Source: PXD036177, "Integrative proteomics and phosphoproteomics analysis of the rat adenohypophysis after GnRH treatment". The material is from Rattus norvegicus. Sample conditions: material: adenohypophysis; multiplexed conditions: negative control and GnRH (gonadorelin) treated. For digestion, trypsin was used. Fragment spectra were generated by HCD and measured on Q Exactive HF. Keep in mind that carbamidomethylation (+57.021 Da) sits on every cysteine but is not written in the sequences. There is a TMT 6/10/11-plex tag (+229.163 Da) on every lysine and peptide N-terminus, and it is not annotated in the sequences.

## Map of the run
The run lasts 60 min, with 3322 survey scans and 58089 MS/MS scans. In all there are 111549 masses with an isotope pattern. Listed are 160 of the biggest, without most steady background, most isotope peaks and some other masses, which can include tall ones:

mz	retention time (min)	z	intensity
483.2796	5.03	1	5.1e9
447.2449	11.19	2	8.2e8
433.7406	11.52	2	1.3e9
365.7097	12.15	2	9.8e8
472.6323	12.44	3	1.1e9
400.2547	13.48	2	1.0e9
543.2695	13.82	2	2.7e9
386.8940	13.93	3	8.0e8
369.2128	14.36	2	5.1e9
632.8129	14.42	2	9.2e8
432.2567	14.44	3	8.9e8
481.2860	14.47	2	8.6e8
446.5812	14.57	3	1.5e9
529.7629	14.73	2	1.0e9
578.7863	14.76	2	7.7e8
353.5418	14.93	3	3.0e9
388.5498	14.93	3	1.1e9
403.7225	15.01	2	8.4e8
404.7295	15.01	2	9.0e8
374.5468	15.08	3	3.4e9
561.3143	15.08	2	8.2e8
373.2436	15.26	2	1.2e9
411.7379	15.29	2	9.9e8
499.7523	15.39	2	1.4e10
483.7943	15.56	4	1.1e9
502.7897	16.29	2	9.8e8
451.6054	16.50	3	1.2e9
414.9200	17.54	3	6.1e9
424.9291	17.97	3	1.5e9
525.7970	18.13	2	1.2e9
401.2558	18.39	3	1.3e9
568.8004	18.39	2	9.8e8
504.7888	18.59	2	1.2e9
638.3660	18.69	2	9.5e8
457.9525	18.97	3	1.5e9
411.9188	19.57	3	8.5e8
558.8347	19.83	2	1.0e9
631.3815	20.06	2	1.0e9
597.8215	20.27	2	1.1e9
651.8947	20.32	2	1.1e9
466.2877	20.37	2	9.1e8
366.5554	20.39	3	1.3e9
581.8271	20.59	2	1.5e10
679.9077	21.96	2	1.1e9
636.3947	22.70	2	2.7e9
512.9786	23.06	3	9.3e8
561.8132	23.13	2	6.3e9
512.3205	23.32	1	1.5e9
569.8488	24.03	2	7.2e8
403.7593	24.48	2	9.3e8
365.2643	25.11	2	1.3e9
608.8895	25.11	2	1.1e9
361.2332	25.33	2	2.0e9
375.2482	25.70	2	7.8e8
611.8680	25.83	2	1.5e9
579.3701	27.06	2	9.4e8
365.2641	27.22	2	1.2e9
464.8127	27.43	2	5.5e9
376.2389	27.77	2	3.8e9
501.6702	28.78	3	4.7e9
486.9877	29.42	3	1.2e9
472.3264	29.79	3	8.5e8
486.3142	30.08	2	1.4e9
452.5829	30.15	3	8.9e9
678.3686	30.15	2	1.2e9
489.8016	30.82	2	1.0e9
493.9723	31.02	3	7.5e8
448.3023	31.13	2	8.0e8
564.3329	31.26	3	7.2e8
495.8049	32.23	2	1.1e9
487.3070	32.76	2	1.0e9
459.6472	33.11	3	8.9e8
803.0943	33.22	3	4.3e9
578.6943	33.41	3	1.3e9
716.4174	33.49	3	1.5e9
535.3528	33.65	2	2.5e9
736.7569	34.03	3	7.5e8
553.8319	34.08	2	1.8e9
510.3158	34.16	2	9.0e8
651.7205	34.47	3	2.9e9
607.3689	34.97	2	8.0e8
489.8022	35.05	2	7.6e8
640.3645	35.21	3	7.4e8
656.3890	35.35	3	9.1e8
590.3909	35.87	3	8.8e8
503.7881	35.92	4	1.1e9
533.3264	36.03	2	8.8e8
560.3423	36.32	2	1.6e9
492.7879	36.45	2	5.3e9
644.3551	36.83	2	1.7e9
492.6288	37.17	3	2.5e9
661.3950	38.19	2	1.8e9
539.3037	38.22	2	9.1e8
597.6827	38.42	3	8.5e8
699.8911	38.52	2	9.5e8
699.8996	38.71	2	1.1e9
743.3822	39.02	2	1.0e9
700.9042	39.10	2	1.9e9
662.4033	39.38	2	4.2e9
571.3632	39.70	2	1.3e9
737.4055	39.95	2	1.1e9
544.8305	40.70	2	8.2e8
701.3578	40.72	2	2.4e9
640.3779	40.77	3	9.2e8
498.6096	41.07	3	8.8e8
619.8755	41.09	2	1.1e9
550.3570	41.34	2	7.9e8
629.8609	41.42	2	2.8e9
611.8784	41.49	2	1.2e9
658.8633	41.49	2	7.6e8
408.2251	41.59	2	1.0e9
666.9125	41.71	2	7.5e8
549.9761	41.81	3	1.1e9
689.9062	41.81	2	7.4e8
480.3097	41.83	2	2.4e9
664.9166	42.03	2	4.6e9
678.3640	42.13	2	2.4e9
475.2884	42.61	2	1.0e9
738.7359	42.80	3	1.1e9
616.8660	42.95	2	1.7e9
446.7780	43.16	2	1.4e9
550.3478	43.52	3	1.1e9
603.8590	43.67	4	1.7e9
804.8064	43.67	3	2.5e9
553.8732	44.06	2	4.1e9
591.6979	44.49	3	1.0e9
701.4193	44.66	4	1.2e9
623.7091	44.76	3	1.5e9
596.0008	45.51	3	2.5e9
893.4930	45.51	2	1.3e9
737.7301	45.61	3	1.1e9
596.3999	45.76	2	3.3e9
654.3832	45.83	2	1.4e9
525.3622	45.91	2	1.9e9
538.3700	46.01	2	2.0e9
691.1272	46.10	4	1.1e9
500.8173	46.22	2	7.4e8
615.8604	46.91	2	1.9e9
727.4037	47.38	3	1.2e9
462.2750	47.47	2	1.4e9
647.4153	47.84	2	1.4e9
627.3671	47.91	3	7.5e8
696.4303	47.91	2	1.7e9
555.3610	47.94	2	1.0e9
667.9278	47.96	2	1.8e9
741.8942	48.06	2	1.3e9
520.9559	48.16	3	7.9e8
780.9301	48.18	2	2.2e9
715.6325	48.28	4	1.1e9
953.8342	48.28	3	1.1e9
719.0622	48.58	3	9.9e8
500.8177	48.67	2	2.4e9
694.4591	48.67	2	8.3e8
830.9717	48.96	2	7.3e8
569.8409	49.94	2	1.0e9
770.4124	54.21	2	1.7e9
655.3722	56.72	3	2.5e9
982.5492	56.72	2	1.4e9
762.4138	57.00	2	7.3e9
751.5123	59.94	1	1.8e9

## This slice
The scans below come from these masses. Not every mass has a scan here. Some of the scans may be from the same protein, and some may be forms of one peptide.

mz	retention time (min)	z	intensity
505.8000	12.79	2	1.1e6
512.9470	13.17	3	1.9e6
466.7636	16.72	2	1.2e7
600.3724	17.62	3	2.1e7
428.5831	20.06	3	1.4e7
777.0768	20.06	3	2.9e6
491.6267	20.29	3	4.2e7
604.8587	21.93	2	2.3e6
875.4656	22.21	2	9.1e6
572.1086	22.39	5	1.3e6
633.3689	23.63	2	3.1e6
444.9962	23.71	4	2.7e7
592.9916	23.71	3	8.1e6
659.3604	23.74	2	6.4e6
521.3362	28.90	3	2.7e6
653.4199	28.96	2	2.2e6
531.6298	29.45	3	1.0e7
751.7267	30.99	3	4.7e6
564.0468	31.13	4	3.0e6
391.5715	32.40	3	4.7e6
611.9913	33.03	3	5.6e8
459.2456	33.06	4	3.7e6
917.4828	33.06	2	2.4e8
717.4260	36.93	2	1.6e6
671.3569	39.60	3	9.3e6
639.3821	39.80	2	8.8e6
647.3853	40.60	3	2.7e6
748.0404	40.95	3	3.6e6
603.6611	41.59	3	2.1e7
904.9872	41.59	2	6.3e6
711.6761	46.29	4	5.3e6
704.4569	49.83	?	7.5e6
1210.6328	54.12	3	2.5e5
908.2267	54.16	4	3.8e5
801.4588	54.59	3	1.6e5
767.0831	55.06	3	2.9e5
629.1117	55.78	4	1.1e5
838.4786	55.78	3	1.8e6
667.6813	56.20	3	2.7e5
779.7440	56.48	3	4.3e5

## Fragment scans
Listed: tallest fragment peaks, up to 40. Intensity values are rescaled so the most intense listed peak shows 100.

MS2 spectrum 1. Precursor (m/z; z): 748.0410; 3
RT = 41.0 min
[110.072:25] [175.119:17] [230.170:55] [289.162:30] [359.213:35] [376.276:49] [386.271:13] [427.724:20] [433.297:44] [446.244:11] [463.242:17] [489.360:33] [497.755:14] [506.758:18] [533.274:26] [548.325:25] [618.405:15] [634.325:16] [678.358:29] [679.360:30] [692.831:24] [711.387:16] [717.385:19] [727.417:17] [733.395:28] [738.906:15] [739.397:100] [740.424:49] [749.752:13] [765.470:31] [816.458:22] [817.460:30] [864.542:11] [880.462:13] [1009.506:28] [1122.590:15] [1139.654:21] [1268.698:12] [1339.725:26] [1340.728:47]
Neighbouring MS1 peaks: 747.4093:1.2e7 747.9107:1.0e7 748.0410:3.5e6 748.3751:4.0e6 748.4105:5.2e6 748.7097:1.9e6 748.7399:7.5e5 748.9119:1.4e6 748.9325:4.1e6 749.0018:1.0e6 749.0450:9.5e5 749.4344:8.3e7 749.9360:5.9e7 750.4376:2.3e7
What each peak is: 376.276 y1 +K; 433.297 y2 +G; 548.325 y3 +N[+0.9840]; 711.387 y4 +Y; 359.213 b1 +E; 717.385 b4 +VVC; 427.724 b5^2+ +H; 463.242 b6^2+ +A; 506.758 b7^2+ +S; 692.831 b10^2+ +AWD; 497.755 b7-H2O^2+; 533.274 b8-H2O^2+; 110.072 Imm-H; 230.170 cleaved tag
Peptide matches:
1. EVVCHASAWDFYN[+0.9840]GK | 99%
Source protein: Angiotensin-converting enzyme (Ace, P47820)

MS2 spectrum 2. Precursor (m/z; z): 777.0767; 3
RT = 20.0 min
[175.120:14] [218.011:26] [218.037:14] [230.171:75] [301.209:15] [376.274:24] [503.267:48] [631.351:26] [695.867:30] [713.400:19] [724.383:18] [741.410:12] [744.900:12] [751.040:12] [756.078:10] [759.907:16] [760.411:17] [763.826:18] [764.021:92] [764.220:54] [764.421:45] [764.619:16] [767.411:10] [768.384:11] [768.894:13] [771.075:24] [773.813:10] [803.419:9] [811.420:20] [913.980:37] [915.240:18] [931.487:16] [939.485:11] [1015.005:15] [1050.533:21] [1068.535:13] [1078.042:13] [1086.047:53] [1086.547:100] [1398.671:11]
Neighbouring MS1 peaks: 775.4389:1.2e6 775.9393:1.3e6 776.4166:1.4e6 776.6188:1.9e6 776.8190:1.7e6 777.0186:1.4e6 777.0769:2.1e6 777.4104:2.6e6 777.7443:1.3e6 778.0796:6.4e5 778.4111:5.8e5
What each peak is: 376.274 y1 +K; 724.383 y4 +CST; 811.420 y5 +S; 939.485 y6 +Q; 1068.535 y7 +E; 713.400 y8^2+ +K; 913.980 y11^2+ +QCL; 1015.005 y13^2+ +SD; 301.209 b1 +A; 503.267 b3 +SD; 631.351 b7^2+; 695.867 b8^2+ +E; 759.907 b9^2+ +Q; 803.419 b10^2+ +S; 771.075 p-H2O^3+; 230.171 cleaved tag; 760.411 b9^2+ M+1
Peptide matches:
1. ASDQCLKEQSCSTK | 99%
Source protein: GDNF family receptor alpha-1 (Gfra1, Q62997)

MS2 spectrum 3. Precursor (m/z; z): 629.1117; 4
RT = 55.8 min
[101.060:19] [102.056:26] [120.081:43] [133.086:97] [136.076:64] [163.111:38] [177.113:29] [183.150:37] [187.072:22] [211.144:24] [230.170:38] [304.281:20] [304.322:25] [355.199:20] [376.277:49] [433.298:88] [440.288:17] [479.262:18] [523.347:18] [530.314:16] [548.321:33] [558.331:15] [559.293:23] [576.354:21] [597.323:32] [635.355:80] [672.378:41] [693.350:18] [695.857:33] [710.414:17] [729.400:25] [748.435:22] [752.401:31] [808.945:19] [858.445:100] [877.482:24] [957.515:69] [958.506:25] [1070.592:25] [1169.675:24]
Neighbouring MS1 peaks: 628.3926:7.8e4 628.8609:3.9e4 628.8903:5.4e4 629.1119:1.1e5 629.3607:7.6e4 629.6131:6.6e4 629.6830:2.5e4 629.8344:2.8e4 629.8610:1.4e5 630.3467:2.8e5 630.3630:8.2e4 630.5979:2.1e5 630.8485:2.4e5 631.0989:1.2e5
What each peak is: 376.277 y1 +K; 433.298 y2 +G; 548.321 y3 +D; 635.355 y4 +S; 748.435 y5 +L; 877.482 y6 +E; 559.293 b3 +DDV; 672.378 b4 +I; 729.400 b5 +G; 858.445 b6 +E; 957.515 b7 +V; 1070.592 b8 +L; 1169.675 b9 +V; 530.314 y3-H2O; 183.150 internal PL-CO; 187.072 internal GE; 211.144 internal PL; 355.199 internal PLSG; 597.323 internal PLSGIE; 102.056 Imm-E; 230.170 cleaved tag
Peptide matches:
1. DDVIGEVLVPLSGIELSDGK | 99%
Source protein: Synaptotagmin-4 (Syt4, P50232)

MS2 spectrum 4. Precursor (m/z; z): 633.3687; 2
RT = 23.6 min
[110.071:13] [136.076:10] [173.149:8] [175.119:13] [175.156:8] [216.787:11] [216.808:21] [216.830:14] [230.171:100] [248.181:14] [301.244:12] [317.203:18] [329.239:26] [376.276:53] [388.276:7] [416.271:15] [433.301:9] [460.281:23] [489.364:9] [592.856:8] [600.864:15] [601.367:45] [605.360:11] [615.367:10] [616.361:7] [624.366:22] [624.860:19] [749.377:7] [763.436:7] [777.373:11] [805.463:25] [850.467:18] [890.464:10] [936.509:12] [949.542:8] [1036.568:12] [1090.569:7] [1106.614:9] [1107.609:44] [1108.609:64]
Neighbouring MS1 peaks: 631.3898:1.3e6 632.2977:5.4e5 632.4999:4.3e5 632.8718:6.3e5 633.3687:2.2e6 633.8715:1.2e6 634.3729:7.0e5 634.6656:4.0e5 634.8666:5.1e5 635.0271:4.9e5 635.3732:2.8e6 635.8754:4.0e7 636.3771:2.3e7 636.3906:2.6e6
What each peak is: 376.276 y1 +K; 489.364 y2 +L; 763.436 y4 +NC; 850.467 y5 +S; 949.542 y6 +V; 317.203 b1 +S; 416.271 b2 +V; 777.373 b5 +SNC; 890.464 b6 +L; 388.276 a2; 624.366 p-H2O^2+; 624.860 p-NH3^2+; 230.171 cleaved tag
Peptide matches:
1. SVSNCLK | 99%
Source protein: GDNF family receptor alpha-1 (Gfra1, Q62997)

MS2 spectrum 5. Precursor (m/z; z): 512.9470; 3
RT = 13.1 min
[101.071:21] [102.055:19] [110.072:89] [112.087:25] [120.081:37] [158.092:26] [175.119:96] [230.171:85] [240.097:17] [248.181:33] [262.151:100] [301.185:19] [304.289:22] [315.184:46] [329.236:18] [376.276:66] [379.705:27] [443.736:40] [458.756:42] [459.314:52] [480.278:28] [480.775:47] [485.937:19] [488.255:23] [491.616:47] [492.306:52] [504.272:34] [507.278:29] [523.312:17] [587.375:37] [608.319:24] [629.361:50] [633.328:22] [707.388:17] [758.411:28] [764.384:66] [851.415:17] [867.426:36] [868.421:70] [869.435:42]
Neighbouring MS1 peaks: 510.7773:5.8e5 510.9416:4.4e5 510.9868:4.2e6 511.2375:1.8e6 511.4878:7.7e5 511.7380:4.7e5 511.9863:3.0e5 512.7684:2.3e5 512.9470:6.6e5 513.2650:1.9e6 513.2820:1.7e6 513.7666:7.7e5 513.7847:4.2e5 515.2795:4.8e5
What each peak is: 376.276 y1 +K; 523.312 y2 +M[+15.9949]; 329.236 b1 +V; 492.306 b2 +Y; 629.361 b3 +H; 315.184 b3^2+; 758.411 b4 +E; 379.705 b4^2+; 443.736 b5^2+ +Q; 459.314 y2-CH4SO; 587.375 y3-CH4SO; 869.435 b5-NH3; 491.616 p-CH4SO^3+; 507.278 p-NH3^3+; 101.071 Imm-Q; 102.055 Imm-E; 110.072 Imm-H; 230.171 cleaved tag
Peptide matches:
1. VYHEQQM[+15.9949]K | 99%
Source protein: Telomere-associated protein RIF1 (Rif1, A0A8I6AHX2)

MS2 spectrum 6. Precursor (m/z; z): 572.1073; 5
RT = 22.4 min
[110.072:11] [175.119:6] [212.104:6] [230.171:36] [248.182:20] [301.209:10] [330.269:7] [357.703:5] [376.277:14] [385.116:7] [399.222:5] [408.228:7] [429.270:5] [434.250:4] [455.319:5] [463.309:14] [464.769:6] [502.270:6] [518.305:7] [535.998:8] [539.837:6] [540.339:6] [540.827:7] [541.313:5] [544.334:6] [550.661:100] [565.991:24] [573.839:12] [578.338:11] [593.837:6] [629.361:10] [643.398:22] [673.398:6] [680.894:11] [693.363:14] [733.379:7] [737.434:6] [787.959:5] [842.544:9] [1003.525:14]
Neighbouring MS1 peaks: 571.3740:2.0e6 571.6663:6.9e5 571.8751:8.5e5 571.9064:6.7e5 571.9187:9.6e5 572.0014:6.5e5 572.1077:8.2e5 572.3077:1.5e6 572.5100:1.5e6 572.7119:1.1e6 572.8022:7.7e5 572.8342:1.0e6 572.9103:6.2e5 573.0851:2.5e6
What each peak is: -
Peptide matches: none found

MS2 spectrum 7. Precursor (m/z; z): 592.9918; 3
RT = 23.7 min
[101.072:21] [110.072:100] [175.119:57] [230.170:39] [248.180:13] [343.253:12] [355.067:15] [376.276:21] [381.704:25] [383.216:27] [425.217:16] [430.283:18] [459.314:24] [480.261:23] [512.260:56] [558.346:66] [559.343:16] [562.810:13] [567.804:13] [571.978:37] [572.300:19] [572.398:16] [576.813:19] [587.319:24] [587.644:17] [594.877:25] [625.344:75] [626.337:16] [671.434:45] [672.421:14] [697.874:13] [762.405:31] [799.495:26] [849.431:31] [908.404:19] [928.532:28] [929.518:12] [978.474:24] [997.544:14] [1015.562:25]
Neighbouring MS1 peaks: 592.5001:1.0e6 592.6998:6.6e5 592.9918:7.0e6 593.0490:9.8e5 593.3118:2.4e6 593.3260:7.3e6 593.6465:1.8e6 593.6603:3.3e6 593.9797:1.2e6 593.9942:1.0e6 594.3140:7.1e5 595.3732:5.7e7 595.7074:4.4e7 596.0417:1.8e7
What each peak is: 175.119 y1 +R; 383.216 y3 +AH; 512.260 y4 +E; 625.344 y5 +L; 762.405 y6 +H; 381.704 y6^2+; 849.431 y7 +S; 425.217 y7^2+; 978.474 y8 +E; 343.253 b1 +L; 430.283 b2 +S; 558.346 b3 +Q; 671.434 b4 +L; 799.495 b5 +Q; 928.532 b6 +E; 1015.562 b7 +S; 576.813 b8^2+ +H; 697.874 b10^2+ +LE; 997.544 b7-H2O; 567.804 b8-H2O^2+; 587.319 p-NH3^3+; 101.072 Imm-Q; 110.072 Imm-H; 230.170 cleaved tag
Peptide matches:
1. LSQLQESHLEAHR | 99%
Source protein: Epidermal growth factor receptor substrate 15-like 1 (Eps15l1, A0A8I6A726)

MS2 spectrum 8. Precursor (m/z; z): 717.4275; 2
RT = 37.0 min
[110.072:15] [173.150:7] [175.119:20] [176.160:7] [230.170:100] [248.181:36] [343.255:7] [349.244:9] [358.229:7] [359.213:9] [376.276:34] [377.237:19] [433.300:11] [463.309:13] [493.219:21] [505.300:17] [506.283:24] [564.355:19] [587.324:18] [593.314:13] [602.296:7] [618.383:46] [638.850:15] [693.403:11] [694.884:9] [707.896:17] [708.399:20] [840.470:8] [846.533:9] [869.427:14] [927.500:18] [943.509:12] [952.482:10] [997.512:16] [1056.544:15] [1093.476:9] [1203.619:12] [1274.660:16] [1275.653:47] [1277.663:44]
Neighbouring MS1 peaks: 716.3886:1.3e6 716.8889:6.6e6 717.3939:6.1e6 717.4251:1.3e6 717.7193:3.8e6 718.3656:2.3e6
What each peak is: 376.276 y1 +K; 433.300 y2 +G; 846.533 y6; 359.213 b1 +E; 587.324 b3 +LD; 230.170 cleaved tag
Peptide matches:
1. ELDISNVGK via the M+1 peak | 55%
Source protein: Telomere-associated protein RIF1 (Rif1, A0A8I6AHX2), if the peptide is right

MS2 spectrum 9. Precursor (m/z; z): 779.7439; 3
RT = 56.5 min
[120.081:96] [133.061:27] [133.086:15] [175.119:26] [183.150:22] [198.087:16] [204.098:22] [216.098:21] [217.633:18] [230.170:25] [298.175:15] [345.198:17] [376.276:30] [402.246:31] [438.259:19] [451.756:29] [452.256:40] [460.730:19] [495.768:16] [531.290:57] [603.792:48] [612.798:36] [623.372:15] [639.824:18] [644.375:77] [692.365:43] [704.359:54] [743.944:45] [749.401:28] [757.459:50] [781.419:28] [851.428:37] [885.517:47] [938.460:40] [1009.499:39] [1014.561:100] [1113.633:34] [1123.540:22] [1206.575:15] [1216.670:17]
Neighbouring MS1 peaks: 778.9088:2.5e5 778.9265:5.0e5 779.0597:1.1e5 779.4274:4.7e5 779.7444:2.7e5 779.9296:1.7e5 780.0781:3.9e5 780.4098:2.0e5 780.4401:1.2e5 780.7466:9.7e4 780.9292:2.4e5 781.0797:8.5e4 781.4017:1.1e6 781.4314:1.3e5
What each peak is: 175.119 y1 +R; 402.246 y3 +NL; 531.290 y4 +E; 644.375 y5 +L; 757.459 y6 +I; 885.517 y7 +Q; 1014.561 y8 +E; 1113.633 y9 +V; 704.359 b4; 851.428 b5 +F; 938.460 b6 +S; 1009.499 b7 +A; 1123.540 b8 +N; 1206.575 b9-H2O; 198.087 internal NT-H2O; 216.098 internal NT; 120.081 Imm-F; 230.170 cleaved tag
Peptide matches:
1. INSCFSANTVEQILENLR | 99%
Source protein: 3-hydroxyisobutyryl-CoA hydrolase, mitochondrial (Hibch, Q5XIE6)

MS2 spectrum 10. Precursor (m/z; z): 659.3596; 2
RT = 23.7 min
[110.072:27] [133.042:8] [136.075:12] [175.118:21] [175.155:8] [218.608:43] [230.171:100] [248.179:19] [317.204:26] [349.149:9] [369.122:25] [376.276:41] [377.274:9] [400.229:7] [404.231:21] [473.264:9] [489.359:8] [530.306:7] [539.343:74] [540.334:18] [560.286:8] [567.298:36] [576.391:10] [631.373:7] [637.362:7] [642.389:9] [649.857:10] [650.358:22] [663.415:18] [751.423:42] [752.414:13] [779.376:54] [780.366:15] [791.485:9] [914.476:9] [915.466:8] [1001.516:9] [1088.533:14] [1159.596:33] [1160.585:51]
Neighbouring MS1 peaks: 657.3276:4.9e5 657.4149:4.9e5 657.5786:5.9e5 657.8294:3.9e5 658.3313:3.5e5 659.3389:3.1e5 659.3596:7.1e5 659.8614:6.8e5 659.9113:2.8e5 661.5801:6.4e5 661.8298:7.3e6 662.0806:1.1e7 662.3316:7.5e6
What each peak is: 376.276 y1 +K; 539.343 y2 +Y; 751.423 y4 +PD; 914.476 y5 +Y; 1001.516 y6 +S; 317.204 b1 +S; 404.231 b2 +S; 567.298 b3 +Y; 779.376 b5 +PD; 650.358 p-H2O^2+; 136.075 Imm-Y; 230.171 cleaved tag
Peptide matches:
1. SSYPDYK | 99%
Source protein: Cytoplasmic 60S subunit biogenesis factor ZNF622 (Znf622, Q7TM96)

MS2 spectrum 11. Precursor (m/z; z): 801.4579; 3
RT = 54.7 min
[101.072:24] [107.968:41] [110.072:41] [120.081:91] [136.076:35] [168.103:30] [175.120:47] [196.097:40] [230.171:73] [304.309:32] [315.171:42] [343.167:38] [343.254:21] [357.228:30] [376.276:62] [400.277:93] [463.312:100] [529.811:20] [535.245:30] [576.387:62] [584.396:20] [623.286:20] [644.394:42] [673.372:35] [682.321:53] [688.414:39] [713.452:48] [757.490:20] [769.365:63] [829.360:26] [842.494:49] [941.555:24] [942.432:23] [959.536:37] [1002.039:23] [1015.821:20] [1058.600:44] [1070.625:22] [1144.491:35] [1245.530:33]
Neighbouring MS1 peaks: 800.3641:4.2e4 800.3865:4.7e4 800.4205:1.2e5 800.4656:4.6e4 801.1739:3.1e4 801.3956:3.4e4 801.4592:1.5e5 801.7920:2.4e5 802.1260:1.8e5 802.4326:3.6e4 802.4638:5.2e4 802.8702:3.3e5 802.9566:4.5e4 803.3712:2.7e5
What each peak is: 376.276 y1 +K; 463.312 y2 +S; 576.387 y3 +I; 713.452 y4 +H; 357.228 y4^2+; 842.494 y5 +E; 941.555 y6 +V; 1002.039 y15^2+; 400.277 b2 +AV; 644.394 b4 +PF; 757.490 b5 +I; 959.536 b7 +SD; 1058.600 b8 +V; 101.072 Imm-Q; 110.072 Imm-H; 120.081 Imm-F; 230.171 cleaved tag
Peptide matches:
1. AVPFISDVFQQVEHISK | 99%
Source protein: GDNF family receptor alpha-1 (Gfra1, Q62997)

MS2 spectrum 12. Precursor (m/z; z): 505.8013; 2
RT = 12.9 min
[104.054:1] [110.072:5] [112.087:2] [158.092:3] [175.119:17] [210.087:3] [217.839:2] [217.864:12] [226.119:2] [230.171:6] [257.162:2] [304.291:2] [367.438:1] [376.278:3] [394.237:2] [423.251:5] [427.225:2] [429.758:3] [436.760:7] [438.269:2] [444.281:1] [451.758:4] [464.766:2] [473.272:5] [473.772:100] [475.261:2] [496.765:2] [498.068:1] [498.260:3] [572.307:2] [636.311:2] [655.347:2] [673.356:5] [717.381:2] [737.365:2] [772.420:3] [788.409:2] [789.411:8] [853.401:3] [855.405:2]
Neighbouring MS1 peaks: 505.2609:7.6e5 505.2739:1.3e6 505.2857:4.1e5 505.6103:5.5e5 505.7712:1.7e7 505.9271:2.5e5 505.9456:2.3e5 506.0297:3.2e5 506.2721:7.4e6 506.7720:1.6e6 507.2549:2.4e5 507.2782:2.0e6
What each peak is: -
Peptide matches: no reliable match

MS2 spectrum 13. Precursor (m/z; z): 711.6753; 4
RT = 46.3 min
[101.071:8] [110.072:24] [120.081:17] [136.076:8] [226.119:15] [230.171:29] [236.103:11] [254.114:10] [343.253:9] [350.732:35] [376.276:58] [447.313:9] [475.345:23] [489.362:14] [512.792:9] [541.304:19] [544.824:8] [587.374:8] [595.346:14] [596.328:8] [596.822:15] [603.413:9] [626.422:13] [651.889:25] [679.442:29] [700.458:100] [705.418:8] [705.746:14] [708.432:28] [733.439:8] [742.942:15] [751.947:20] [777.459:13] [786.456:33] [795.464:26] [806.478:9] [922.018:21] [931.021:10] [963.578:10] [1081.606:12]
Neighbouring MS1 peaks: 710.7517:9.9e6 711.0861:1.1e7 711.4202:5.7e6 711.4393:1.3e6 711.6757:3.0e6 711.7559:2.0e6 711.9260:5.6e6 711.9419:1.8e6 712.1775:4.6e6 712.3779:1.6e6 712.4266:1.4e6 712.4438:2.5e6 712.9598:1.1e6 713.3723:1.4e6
What each peak is: 376.276 y1 +K; 475.345 y2 +V; 700.458 y4 +PQ; 350.732 y4^2+; 343.253 b1 +I; 544.824 b6^2+; 595.346 b7^2+ +T; 651.889 b8^2+ +I; 708.432 b9^2+ +L; 751.947 b10^2+ +S; 795.464 b11^2+ +S; 931.021 b14^2+ +PSS; 742.942 b10-H2O^2+; 786.456 b11-H2O^2+; 922.018 b14-H2O^2+; 226.119 internal PQ; 101.071 Imm-Q; 230.171 cleaved tag
Peptide matches:
1. IKDTGDTILSSPSSVALPQVK | 99%
Source protein: Glucocorticoid receptor (Nr3c1, P06536)

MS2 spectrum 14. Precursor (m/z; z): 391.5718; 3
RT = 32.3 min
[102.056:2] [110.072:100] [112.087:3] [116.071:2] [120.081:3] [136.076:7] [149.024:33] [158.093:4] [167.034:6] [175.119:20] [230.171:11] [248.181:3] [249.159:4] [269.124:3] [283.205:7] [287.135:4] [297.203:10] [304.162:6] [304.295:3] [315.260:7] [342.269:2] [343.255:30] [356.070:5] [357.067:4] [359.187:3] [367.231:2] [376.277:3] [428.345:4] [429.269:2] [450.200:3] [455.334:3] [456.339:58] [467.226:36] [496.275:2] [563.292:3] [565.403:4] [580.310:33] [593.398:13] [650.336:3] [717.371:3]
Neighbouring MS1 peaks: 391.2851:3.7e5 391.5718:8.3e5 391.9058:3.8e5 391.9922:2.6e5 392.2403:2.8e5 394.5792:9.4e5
What each peak is: 175.119 y1 +R; 304.162 y2 +E; 467.226 y3 +Y; 580.310 y4 +L; 717.371 y5 +H; 359.187 y5^2+; 343.255 b1 +I; 456.339 b2 +L; 593.398 b3 +H; 297.203 b3^2+; 158.093 y1-NH3; 287.135 y2-NH3; 450.200 y3-NH3; 315.260 a1; 428.345 a2; 565.403 a3; 102.056 Imm-E; 110.072 Imm-H; 112.087 Imm-R-NH3; 136.076 Imm-Y; 230.171 cleaved tag
Peptide matches:
1. ILHLYER | 99%
Source protein: Pyruvate carboxylase, mitochondrial (Pc, P52873)

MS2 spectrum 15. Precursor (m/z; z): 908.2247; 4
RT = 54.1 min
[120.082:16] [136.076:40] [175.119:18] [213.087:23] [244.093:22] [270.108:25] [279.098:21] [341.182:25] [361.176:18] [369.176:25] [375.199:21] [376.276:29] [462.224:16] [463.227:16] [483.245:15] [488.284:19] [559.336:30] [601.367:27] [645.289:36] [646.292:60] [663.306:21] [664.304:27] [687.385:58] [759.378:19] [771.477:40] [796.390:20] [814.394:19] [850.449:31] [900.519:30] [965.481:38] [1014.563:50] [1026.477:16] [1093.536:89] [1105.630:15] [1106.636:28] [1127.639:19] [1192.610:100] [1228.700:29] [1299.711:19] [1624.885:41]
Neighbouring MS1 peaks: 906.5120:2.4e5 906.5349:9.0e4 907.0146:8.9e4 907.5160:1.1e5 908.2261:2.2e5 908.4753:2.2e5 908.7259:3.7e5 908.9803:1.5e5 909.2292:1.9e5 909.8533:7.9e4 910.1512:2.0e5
What each peak is: 175.119 y1 +R; 375.199 y3 +AE; 488.284 y4 +L; 601.367 y5 +L; 771.477 y7 +GI; 900.519 y8 +E; 1014.563 y9 +N; 1127.639 y10 +L; 1228.700 y11 +T; 1299.711 y12 +A; 1624.885 y15 +PDL; 559.336 b3 +SLE; 687.385 b4 +Q; 850.449 b5 +Y; 965.481 b6 +D; 1093.536 b7 +Q; 1192.610 b8 +V; 213.087 internal PD; 244.093 internal DQ; 270.108 internal PDG; 279.098 internal YD; 369.176 internal VPDG; 136.076 Imm-Y
Peptide matches:
1. SLEQYDQVPDGVSGTSLPDLATLNEGILLAER | 99%
Source protein: Epidermal growth factor receptor substrate 15-like 1 (Eps15l1, A0A8I6A726)

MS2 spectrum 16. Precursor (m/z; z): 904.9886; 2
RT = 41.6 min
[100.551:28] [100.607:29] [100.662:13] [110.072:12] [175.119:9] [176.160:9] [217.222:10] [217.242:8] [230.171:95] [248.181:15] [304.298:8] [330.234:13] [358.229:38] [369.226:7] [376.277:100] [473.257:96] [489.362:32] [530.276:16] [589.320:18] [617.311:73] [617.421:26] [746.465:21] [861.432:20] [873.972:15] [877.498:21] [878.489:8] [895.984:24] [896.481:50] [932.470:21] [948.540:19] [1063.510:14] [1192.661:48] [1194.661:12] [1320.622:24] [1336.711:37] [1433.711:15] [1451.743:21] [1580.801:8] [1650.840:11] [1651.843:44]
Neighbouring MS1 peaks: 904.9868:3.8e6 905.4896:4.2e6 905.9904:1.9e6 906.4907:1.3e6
What each peak is: 376.277 y1 +K; 489.362 y2 +I; 617.421 y3 +Q; 746.465 y4 +E; 877.498 y5 +M; 948.540 y6 +A; 1192.661 y8 +PF; 1336.711 y10 +GS; 1451.743 y11 +D; 358.229 b1 +Q; 473.257 b2 +D; 530.276 b3 +G; 617.311 b4 +S; 861.432 b6 +PF; 932.470 b7 +A; 1063.510 b8 +M; 1320.622 b10 +EQ; 330.234 a1; 589.320 a4; 895.984 p-H2O^2+; 896.481 p-NH3^2+; 230.171 cleaved tag
Peptide matches:
1. QDGSPFAMEQIK | 99%
Source protein: 3-hydroxyisobutyryl-CoA hydrolase, mitochondrial (Hibch, Q5XIE6)

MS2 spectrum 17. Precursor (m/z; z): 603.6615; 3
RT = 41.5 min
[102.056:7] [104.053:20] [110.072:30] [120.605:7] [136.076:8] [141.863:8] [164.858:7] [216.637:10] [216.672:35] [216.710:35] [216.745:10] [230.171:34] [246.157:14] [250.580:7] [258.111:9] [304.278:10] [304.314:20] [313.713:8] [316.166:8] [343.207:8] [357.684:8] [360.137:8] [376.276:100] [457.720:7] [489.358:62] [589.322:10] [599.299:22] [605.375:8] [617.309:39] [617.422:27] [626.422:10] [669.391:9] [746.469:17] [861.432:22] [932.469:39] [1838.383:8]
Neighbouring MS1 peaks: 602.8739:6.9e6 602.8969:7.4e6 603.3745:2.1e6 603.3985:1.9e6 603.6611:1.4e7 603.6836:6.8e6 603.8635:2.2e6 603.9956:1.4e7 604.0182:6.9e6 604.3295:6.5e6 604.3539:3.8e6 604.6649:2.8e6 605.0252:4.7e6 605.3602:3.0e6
Same neutral mass as scan 16, in a different charge state and at about the same time. The peaks in common include scan 16's b4, b6, b7, y1, y2, y3 and y4.
What each peak is: 376.276 y1 +K; 489.358 y2 +I; 617.422 y3 +Q; 746.469 y4 +E; 617.309 b4; 861.432 b6 +PF; 932.469 b7 +A; 599.299 b4-H2O; 258.111 internal EQ; 316.166 internal PFA; 102.056 Imm-E; 104.053 Imm-M; 230.171 cleaved tag
Peptide matches:
1. QDGSPFAMEQIK | 99%
Source protein: 3-hydroxyisobutyryl-CoA hydrolase, mitochondrial (Hibch, Q5XIE6)

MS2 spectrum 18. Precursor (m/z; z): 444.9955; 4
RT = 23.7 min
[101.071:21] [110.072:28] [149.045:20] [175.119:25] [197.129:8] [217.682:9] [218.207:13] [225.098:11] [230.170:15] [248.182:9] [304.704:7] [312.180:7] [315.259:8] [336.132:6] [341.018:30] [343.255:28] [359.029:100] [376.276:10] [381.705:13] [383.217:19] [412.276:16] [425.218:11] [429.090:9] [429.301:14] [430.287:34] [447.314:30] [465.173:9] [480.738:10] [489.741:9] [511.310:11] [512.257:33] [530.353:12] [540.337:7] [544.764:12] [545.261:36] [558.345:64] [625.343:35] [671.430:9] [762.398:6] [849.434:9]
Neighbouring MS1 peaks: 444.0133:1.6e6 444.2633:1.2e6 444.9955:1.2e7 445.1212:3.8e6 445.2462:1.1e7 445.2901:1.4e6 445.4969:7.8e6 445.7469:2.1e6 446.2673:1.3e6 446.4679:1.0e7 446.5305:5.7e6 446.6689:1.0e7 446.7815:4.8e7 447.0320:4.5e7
Same neutral mass as scan 7, at another charge and at about the same time. Recurring here: scan 7's y1, y3, y4, y5, y6, y6^2+, y7 and y7^2+.
What each peak is: 175.119 y1 +R; 312.180 y2 +H; 383.217 y3 +A; 512.257 y4 +E; 625.343 y5 +L; 762.398 y6 +H; 381.705 y6^2+; 849.434 y7 +S; 425.218 y7^2+; 489.741 y8^2+ +E; 343.255 b1 +L; 430.287 b2 +S; 558.345 b3 +Q; 671.430 b4 +L; 480.738 y8-H2O^2+; 544.764 y9-H2O^2+; 545.261 y9-NH3^2+; 412.276 b2-H2O; 540.337 b3-H2O; 315.259 a1; 530.353 a3; 225.098 internal SH; 101.071 Imm-Q; 110.072 Imm-H; 230.170 cleaved tag
Peptide matches:
1. LSQLQESHLEAHR | 99%
Source protein: Epidermal growth factor receptor substrate 15-like 1 (Eps15l1, A0A8I6A726)

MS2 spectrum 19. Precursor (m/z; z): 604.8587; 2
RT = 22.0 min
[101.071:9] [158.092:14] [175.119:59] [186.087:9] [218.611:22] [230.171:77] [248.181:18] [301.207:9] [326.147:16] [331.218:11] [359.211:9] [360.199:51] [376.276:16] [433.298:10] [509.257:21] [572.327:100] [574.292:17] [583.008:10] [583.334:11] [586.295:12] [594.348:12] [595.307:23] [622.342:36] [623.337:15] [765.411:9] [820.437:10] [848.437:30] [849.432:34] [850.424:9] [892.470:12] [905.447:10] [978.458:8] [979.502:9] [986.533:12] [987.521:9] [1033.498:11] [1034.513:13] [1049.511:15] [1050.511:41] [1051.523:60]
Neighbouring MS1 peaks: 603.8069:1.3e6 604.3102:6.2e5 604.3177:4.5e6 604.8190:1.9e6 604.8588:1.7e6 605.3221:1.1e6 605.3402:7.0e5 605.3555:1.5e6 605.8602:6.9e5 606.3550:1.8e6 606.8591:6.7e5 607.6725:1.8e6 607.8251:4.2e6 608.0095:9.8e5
What each peak is: 376.276 y1 +K; 433.298 y2 +G; 765.411 y5 +TCA; 331.218 b1 +T; 230.171 cleaved tag
Peptide matches:
1. TLTCAGK | 90%
Source protein: Transmembrane protein 181 (Tmem181, A0A8I6GD86)

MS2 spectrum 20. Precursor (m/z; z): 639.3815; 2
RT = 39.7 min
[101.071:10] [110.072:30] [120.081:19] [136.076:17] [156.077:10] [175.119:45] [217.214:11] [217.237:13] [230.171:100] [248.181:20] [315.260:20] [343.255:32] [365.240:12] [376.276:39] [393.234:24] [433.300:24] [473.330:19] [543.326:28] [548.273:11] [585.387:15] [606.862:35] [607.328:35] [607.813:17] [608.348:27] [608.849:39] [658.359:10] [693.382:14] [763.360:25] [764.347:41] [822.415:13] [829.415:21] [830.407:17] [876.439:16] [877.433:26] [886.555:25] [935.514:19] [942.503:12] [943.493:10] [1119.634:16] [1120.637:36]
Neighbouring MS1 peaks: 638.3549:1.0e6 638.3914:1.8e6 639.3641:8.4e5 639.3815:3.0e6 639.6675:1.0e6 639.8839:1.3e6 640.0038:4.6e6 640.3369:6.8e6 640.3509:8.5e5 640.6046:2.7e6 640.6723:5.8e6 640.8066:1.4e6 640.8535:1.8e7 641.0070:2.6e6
What each peak is: 376.276 y1 +K; 433.300 y2 +G; 693.382 y4 +ME; 822.415 y5 +E; 935.514 y6 +L; 343.255 b1 +I; 585.387 b3 +LE; 315.260 a1; 230.171 cleaved tag
Peptide matches:
1. ILEMEGK | 50%
2. LLEMEGK | 50%
The I/L forms fit the peaks equally well.
Source protein: Angiopoietin-1 (Angpt1, O35460) (or a close relative)

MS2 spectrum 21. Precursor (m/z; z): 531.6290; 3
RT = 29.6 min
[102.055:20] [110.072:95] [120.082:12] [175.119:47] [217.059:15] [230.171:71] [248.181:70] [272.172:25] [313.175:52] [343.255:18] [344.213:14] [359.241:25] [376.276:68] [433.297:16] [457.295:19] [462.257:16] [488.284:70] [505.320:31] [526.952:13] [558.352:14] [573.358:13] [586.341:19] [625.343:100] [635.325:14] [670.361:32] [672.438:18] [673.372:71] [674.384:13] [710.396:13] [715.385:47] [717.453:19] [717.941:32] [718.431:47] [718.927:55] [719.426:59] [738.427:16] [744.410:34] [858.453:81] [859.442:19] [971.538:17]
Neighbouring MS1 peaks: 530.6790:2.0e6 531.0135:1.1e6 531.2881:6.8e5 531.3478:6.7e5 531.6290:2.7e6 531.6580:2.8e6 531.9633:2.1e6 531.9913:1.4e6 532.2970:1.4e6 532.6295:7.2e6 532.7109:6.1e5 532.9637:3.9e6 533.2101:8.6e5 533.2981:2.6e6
What each peak is: 175.119 y1 +R; 272.172 y2 +P; 710.396 y6; 462.257 y8^2+ +VN; 343.255 b1 +I; 670.361 b4 +PDD; 110.072 Imm-H; 230.171 cleaved tag
Peptide matches:
1. IPDDVNTSLHPR | 70%
Source protein: DNA excision repair protein ERCC-6-like (Ercc6l, D4A0G9), if the peptide is right

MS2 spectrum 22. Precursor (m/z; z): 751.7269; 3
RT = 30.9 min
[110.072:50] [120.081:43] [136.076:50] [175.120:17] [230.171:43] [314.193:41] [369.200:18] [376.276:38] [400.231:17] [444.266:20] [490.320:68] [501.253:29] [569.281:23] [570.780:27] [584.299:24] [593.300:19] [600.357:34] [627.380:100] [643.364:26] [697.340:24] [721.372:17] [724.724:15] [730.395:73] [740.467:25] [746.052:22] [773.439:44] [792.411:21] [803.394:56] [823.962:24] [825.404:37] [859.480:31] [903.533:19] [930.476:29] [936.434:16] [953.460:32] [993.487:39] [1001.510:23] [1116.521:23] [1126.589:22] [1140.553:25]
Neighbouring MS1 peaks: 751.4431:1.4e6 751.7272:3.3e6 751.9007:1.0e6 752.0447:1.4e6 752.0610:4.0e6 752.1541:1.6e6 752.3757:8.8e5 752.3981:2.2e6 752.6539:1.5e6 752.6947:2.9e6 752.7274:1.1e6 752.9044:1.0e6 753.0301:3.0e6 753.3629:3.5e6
What each peak is: 376.276 y1 +K; 490.320 y2 +N; 627.380 y3 +H; 314.193 y3^2+; 740.467 y4 +I; 903.533 y5 +Y; 444.266 b2 +VD; 600.357 b4 +GV; 930.476 b7 +SQD; 1001.510 b8 +A; 730.395 p-CH4SO^3+; 746.052 p-NH3^3+; 110.072 Imm-H; 136.076 Imm-Y; 230.171 cleaved tag
Peptide matches:
1. VDGVSQDATTM[+15.9949]YIHNK | 99%
Source protein: Transmembrane protein 181 (Tmem181, A0A8I6GD86)

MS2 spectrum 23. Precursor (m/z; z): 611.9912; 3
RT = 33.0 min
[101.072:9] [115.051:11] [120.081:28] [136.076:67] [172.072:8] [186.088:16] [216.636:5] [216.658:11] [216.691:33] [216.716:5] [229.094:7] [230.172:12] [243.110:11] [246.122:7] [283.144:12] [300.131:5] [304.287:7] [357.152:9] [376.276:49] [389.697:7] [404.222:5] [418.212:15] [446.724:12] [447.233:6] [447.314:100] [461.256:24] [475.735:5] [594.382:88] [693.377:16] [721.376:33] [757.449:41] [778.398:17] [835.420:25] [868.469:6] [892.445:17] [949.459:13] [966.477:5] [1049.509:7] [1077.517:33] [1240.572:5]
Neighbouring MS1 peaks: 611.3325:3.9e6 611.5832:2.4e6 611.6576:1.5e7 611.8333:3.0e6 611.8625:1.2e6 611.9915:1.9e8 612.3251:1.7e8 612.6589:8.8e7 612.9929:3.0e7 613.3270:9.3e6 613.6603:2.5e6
What each peak is: 376.276 y1 +K; 447.314 y2 +A; 594.382 y3 +F; 757.449 y4 +Y; 461.256 b3 +SSG; 721.376 b5 +PY; 778.398 b6 +G; 835.420 b7 +G; 892.445 b8 +G; 949.459 b9 +G; 1077.517 b10 +Q; 1240.572 b11 +Y; 868.469 y5-NH3; 693.377 a5; 115.051 internal GG; 172.072 internal GGG; 186.088 internal GQ; 229.094 internal GGGG; 243.110 internal GGQ; 300.131 internal GGGQ; 101.072 Imm-Q; 120.081 Imm-F; 136.076 Imm-Y; 230.172 cleaved tag
Peptide matches:
1. SSGPYGGGGQYFAK | 99%
Source protein: Heterogeneous nuclear ribonucleoprotein A1 (Hnrnpa1, P04256)

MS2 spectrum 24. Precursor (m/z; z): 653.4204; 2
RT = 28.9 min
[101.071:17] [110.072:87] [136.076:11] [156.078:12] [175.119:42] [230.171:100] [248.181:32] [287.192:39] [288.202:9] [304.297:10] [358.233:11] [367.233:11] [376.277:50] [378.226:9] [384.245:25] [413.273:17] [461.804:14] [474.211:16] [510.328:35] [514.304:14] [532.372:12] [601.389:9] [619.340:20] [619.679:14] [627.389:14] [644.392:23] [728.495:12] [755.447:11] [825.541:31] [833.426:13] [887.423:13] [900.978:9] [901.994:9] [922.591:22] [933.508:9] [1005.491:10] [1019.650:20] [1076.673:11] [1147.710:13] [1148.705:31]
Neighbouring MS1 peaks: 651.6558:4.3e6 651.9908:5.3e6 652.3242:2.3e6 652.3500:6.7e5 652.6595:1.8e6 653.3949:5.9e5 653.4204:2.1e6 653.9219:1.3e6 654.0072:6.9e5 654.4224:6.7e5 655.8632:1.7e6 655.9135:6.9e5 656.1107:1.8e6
What each peak is: 175.119 y1 +R; 532.372 y2 +K; 825.541 y4 +RH; 413.273 y4^2+; 922.591 y5 +P; 461.804 y5^2+; 1019.650 y6 +P; 510.328 y6^2+; 287.192 b1 +G; 384.245 b2 +P; 110.072 Imm-H; 230.171 cleaved tag
Peptide matches:
1. GPPRHKR | 40%
2. PGPPVGPVK | 20%
More than one peptide fits the precursor and some of the fragments.
Source protein: Ubiquitin carboxyl-terminal hydrolase 4 (Usp4, B2GUZ1), if the peptide is right

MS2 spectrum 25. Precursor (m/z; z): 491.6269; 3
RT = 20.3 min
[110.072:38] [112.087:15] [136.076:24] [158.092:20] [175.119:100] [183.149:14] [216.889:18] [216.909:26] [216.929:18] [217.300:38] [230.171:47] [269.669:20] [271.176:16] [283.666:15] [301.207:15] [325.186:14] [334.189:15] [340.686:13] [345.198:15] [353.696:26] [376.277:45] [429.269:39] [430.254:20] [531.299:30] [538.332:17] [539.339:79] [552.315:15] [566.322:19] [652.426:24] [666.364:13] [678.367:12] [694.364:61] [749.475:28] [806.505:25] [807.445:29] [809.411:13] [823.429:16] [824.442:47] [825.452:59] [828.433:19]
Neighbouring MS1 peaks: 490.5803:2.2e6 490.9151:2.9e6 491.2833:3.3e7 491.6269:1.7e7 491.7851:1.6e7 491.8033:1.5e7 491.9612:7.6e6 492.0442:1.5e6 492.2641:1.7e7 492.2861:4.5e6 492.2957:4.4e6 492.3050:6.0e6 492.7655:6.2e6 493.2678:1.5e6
What each peak is: 376.277 y1 +K; 539.339 y2 +Y; 652.426 y3 +L; 749.475 y4 +P; 806.505 y5 +G; 301.207 b1 +A; 429.269 b3 +AG; 566.322 b4 +H; 283.666 b4^2+; 334.189 b5^2+ +T; 325.186 b5-H2O^2+; 353.696 b6-H2O^2+; 538.332 a4; 110.072 Imm-H; 136.076 Imm-Y; 230.171 cleaved tag
Peptide matches:
1. AAGHTGPLYK | 99%
Source protein: Angiotensin-converting enzyme (Ace, P47820)

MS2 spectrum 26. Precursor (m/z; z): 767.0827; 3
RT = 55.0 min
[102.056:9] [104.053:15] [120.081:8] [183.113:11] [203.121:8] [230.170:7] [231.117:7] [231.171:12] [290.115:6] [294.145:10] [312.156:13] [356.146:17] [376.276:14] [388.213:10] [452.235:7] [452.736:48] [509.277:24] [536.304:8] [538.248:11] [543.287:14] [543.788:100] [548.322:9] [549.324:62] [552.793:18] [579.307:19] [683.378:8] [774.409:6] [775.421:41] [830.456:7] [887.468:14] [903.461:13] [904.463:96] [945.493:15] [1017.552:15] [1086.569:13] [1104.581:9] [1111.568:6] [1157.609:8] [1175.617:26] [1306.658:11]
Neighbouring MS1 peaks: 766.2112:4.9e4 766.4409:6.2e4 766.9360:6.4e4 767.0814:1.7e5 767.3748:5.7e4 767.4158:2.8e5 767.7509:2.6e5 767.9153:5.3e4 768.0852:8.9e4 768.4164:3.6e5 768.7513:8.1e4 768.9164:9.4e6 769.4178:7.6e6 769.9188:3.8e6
What each peak is: 376.276 y1 +K; 536.304 y2 +C; 683.378 y3 +F; 887.468 y5 +GF; 830.456 b6; 945.493 b7 +D; 1111.568 b9-H2O; 102.056 Imm-E; 104.053 Imm-M; 120.081 Imm-F; 230.170 cleaved tag
Peptide matches:
1. MGIGELDPSIAVGFFCK | 90%
Source protein: Cysteine protease ATG4B (Atg4b, A0A0G2QC33)

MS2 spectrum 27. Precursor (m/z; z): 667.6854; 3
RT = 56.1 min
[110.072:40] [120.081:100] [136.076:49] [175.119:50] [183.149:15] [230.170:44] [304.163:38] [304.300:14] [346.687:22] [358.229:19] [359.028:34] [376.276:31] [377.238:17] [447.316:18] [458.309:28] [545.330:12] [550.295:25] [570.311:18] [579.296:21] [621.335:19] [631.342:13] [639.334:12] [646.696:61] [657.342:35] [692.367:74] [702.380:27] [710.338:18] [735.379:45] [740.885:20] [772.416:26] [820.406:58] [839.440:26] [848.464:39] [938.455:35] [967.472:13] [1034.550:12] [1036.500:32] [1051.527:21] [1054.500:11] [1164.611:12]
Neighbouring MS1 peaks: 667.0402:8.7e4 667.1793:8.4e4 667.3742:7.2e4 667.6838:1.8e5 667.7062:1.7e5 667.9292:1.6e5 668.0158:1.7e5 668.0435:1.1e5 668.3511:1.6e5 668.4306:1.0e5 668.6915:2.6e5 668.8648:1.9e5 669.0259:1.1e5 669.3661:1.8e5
What each peak is: 175.119 y1 +R; 550.295 y4 +FLD; 621.335 y5 +A; 735.379 y6 +N; 848.464 y7 +L; 358.229 b1 +Q; 570.311 b3 +PD; 657.342 b4 +S; 820.406 b5 +Y; 967.472 b6 +F; 1054.500 b7 +S; 1164.611 y10-NH3; 639.334 b4-H2O; 1036.500 b7-H2O; 120.081 Imm-F; 136.076 Imm-Y; 230.170 cleaved tag
Peptide matches:
1. QPDSYFSVLNAFLDR | 99%
Source protein: Cysteine protease ATG4B (Atg4b, A0A0G2QC33)

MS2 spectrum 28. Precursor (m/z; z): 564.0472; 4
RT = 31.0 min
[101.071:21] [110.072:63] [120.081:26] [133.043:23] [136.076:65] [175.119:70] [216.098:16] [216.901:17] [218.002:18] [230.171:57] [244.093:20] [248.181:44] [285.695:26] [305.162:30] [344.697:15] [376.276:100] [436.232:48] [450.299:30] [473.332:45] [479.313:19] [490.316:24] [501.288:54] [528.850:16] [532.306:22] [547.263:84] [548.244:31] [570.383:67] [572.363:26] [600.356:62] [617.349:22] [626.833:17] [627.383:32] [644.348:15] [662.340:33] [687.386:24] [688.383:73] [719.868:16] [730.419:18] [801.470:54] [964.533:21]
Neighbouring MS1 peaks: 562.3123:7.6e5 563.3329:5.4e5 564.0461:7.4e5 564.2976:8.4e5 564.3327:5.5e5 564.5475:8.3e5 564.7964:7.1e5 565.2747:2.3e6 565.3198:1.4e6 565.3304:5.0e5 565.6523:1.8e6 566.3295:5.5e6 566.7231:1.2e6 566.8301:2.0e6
Same neutral mass as scan 22, in a different charge state and at about the same time. Recurring here: scan 22's b4, y1, y2 and y3.
What each peak is: 376.276 y1 +K; 490.316 y2 +N; 627.383 y3 +H; 626.833 y8^2+; 662.340 y9^2+ +A; 719.868 y10^2+ +D; 501.288 b3 +VDG; 600.356 b4 +V; 687.386 b5 +S; 572.363 a4; 101.071 Imm-Q; 110.072 Imm-H; 136.076 Imm-Y; 230.171 cleaved tag
Peptide matches:
1. VDGVSQDATTM[+15.9949]YIHNK | 99%
Source protein: Transmembrane protein 181 (Tmem181, A0A8I6GD86)

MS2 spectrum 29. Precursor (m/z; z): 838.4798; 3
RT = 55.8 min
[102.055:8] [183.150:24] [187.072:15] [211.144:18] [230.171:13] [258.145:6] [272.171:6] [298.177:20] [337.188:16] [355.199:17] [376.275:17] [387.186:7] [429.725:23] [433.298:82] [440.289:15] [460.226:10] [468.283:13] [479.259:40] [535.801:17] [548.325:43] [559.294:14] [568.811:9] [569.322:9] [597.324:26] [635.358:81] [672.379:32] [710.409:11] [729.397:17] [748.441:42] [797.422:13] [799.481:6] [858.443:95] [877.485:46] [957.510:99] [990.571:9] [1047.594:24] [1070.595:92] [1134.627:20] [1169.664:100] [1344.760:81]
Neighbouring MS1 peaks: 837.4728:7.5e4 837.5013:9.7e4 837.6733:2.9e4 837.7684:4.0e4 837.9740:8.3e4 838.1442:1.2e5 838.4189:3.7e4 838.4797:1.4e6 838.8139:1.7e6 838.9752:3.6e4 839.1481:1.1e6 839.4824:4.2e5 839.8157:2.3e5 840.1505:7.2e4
The same neutral mass as scan 3, at another charge and at about the same time. Recurring here: that scan's b8, b9, y1, y2, y3, y4, y5 and y6.
What each peak is: 376.275 y1 +K; 433.298 y2 +G; 548.325 y3 +D; 635.358 y4 +S; 748.441 y5 +L; 877.485 y6 +E; 990.571 y7 +I; 1047.594 y8 +G; 1134.627 y9 +S; 1344.760 y11 +PL; 460.226 b2 +DD; 559.294 b3 +V; 672.379 b4 +I; 729.397 b5 +G; 858.443 b6 +E; 957.510 b7 +V; 1070.595 b8 +L; 1169.664 b9 +V; 183.150 internal PL-CO; 187.072 internal GE; 211.144 internal PL; 258.145 internal LSG; 298.177 internal PLS; 355.199 internal PLSG; 387.186 internal SGIE; 468.283 internal PLSGI; 597.324 internal PLSGIE; 102.055 Imm-E; 230.171 cleaved tag
Peptide matches:
1. DDVIGEVLVPLSGIELSDGK | 99%
Source protein: Synaptotagmin-4 (Syt4, P50232)

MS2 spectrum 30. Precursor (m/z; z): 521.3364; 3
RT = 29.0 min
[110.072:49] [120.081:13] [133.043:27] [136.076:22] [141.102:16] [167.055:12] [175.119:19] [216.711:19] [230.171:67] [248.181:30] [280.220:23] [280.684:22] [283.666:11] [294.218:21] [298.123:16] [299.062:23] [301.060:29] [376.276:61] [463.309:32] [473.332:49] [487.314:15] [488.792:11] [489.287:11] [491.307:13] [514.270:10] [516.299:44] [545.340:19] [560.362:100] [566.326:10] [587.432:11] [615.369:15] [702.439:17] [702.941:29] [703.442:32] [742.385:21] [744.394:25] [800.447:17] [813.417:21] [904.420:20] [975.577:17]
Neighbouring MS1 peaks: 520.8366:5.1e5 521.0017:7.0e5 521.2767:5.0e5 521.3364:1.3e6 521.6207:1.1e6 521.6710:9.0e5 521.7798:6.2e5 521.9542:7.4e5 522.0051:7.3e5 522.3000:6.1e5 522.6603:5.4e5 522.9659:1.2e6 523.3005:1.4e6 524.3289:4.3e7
What each peak is: 376.276 y1 +K; 473.332 y2 +P; 975.577 y6; 587.432 b1 +K; 294.218 b1^2+; 545.340 b5^2+; 136.076 Imm-Y; 230.171 cleaved tag
Peptide matches:
1. KPYLEPK | 95%
Source protein: Ubiquitin carboxyl-terminal hydrolase 4 (Usp4, B2GUZ1)

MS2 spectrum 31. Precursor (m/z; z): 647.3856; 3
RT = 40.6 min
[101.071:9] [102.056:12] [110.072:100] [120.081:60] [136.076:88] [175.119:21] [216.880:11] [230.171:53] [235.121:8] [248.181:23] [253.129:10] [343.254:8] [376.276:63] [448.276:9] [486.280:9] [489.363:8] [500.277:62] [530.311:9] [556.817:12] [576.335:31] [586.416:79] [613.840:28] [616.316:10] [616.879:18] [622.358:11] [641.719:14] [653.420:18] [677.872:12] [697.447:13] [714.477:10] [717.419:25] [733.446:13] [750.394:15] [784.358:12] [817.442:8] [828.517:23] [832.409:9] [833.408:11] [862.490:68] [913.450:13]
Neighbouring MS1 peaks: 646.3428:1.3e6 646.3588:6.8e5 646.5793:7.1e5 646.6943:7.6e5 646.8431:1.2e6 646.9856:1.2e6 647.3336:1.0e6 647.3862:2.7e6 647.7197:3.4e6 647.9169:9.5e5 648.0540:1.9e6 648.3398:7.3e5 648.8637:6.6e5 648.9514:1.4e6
What each peak is: 376.276 y1 +K; 489.363 y2 +I; 586.416 y3 +P; 714.477 y4 +Q; 828.517 y5 +N; 733.446 b5; 862.490 b6 +E; 500.277 b7^2+ +H; 556.817 b8^2+ +L; 613.840 b9^2+ +N; 677.872 b10^2+ +Q; 697.447 y4-NH3; 101.071 Imm-Q; 102.056 Imm-E; 110.072 Imm-H; 120.081 Imm-F; 230.171 cleaved tag
Peptide matches:
1. VTVGFEHLNQPIK | 99%
Source protein: Transmembrane protein 181 (Tmem181, A0A8I6GD86)

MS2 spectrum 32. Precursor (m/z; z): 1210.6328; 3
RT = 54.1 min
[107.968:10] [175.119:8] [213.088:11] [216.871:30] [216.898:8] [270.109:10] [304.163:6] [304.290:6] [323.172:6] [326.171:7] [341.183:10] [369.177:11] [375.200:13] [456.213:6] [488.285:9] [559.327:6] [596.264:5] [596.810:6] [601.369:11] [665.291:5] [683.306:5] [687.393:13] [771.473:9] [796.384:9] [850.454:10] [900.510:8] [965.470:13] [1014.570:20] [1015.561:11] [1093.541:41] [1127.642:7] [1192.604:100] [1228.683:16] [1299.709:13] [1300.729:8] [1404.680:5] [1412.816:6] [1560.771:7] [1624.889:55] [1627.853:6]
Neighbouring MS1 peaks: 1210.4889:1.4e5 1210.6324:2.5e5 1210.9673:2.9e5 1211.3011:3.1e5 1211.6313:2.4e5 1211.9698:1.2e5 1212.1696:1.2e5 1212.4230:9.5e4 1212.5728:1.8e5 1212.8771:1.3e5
The same neutral mass as scan 15, in a different charge state and at about the same time. The peaks in common include scan 15's y5, y7, y8, y9, y10, y11, y12 and y15.
What each peak is: 175.119 y1 +R; 304.163 y2 +E; 375.200 y3 +A; 488.285 y4 +L; 601.369 y5 +L; 771.473 y7 +GI; 900.510 y8 +E; 1014.570 y9 +N; 1127.642 y10 +L; 1228.683 y11 +T; 1299.709 y12 +A; 1412.816 y13 +L; 1624.889 y15 +PD; 559.327 b3 +SLE; 687.393 b4 +Q; 850.454 b5 +Y; 965.470 b6 +D; 1093.541 b7 +Q; 1192.604 b8 +V; 1404.680 b10 +PD; 1560.771 b12 +GV; 213.088 internal PD; 270.109 internal PDG; 326.171 internal LPD; 369.177 internal VPDG; 456.213 internal PDGVS
Peptide matches:
1. SLEQYDQVPDGVSGTSLPDLATLNEGILLAER | 99%
Source protein: Epidermal growth factor receptor substrate 15-like 1 (Eps15l1, A0A8I6A726)

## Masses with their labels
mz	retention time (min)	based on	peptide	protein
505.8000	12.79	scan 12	unknown	-
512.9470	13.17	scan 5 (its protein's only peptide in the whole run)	VYHEQQM[+15.9949]K	Rif1 (rests on one peptide)
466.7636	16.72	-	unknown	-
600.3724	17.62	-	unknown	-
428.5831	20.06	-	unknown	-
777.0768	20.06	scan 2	ASDQCLKEQSCSTK	Gfra1
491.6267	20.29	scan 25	AAGHTGPLYK	Ace
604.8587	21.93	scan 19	TLTCAGK	Tmem181
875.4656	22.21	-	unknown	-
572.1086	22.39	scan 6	unknown	-
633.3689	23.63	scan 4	SVSNCLK	Gfra1
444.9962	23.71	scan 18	LSQLQESHLEAHR	Eps15l1
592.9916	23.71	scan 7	LSQLQESHLEAHR	Eps15l1
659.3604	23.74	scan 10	SSYPDYK	Znf622
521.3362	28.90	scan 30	KPYLEPK	Usp4
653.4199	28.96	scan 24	GPPRHKR (only a guess)	Usp4, if the peptide is right
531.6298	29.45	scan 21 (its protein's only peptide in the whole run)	IPDDVNTSLHPR (uncertain)	Ercc6l, if the peptide is right (rests on one peptide)
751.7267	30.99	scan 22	VDGVSQDATTM[+15.9949]YIHNK	Tmem181
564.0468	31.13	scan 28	VDGVSQDATTM[+15.9949]YIHNK	Tmem181
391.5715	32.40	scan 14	ILHLYER	Pc
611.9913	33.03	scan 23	SSGPYGGGGQYFAK	Hnrnpa1
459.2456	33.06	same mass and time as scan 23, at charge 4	SSGPYGGGGQYFAK	Hnrnpa1
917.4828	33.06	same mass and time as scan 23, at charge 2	SSGPYGGGGQYFAK	Hnrnpa1
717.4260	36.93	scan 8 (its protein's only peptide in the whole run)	ELDISNVGK via the M+1 peak (uncertain)	Rif1, if the peptide is right (rests on one peptide)
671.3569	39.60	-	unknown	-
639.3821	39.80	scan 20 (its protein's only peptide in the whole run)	ILEMEGK (I or L uncertain)	Angpt1 (or a close relative) (rests on one peptide)
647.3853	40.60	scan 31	VTVGFEHLNQPIK	Tmem181
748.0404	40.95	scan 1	EVVCHASAWDFYN[+0.9840]GK	Ace
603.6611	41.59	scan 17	QDGSPFAMEQIK	Hibch
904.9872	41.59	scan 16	QDGSPFAMEQIK	Hibch
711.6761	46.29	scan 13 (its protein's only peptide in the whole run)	IKDTGDTILSSPSSVALPQVK	Nr3c1 (rests on one peptide)
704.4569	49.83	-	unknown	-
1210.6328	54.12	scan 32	SLEQYDQVPDGVSGTSLPDLATLNEGILLAER	Eps15l1
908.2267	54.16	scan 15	SLEQYDQVPDGVSGTSLPDLATLNEGILLAER	Eps15l1
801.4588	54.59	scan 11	AVPFISDVFQQVEHISK	Gfra1
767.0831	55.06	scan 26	MGIGELDPSIAVGFFCK	Atg4b
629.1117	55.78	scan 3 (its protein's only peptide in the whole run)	DDVIGEVLVPLSGIELSDGK	Syt4 (rests on one peptide)
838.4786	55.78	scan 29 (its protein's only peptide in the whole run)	DDVIGEVLVPLSGIELSDGK	Syt4 (rests on one peptide)
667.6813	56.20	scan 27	QPDSYFSVLNAFLDR	Atg4b
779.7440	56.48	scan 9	INSCFSANTVEQILENLR	Hibch

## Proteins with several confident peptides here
- Scans 1 and 25: 2 peptides of Angiotensin-converting enzyme (Ace, P47820). These scans cover residues 960-974 and 1151-1160 of its 1313 residues.
- Scans 2, 4 and 11: 3 peptides of GDNF family receptor alpha-1 (Gfra1, Q62997). These scans cover residues 32-45, 134-150 and 273-279 of its 468 residues.
- Scans 7, 15, 18 and 32: 2 peptides of Epidermal growth factor receptor substrate 15-like 1 (Eps15l1, A0A8I6A726). These scans cover residues 547-591 of its 925 residues.
- Scans 9, 16 and 17: 2 peptides of 3-hydroxyisobutyryl-CoA hydrolase, mitochondrial (Hibch, Q5XIE6). These scans cover residues 267-296 of its 385 residues.
- Scans 19, 22, 28 and 31: 3 peptides of Transmembrane protein 181 (Tmem181, A0A8I6GD86). These scans cover residues 178-193, 200-206 and 225-237 of its 553 residues.
- Scans 26 and 27: 2 peptides of Cysteine protease ATG4B (Atg4b, A0A0G2QC33). These scans cover residues 104-118 and 308-324 of its 393 residues.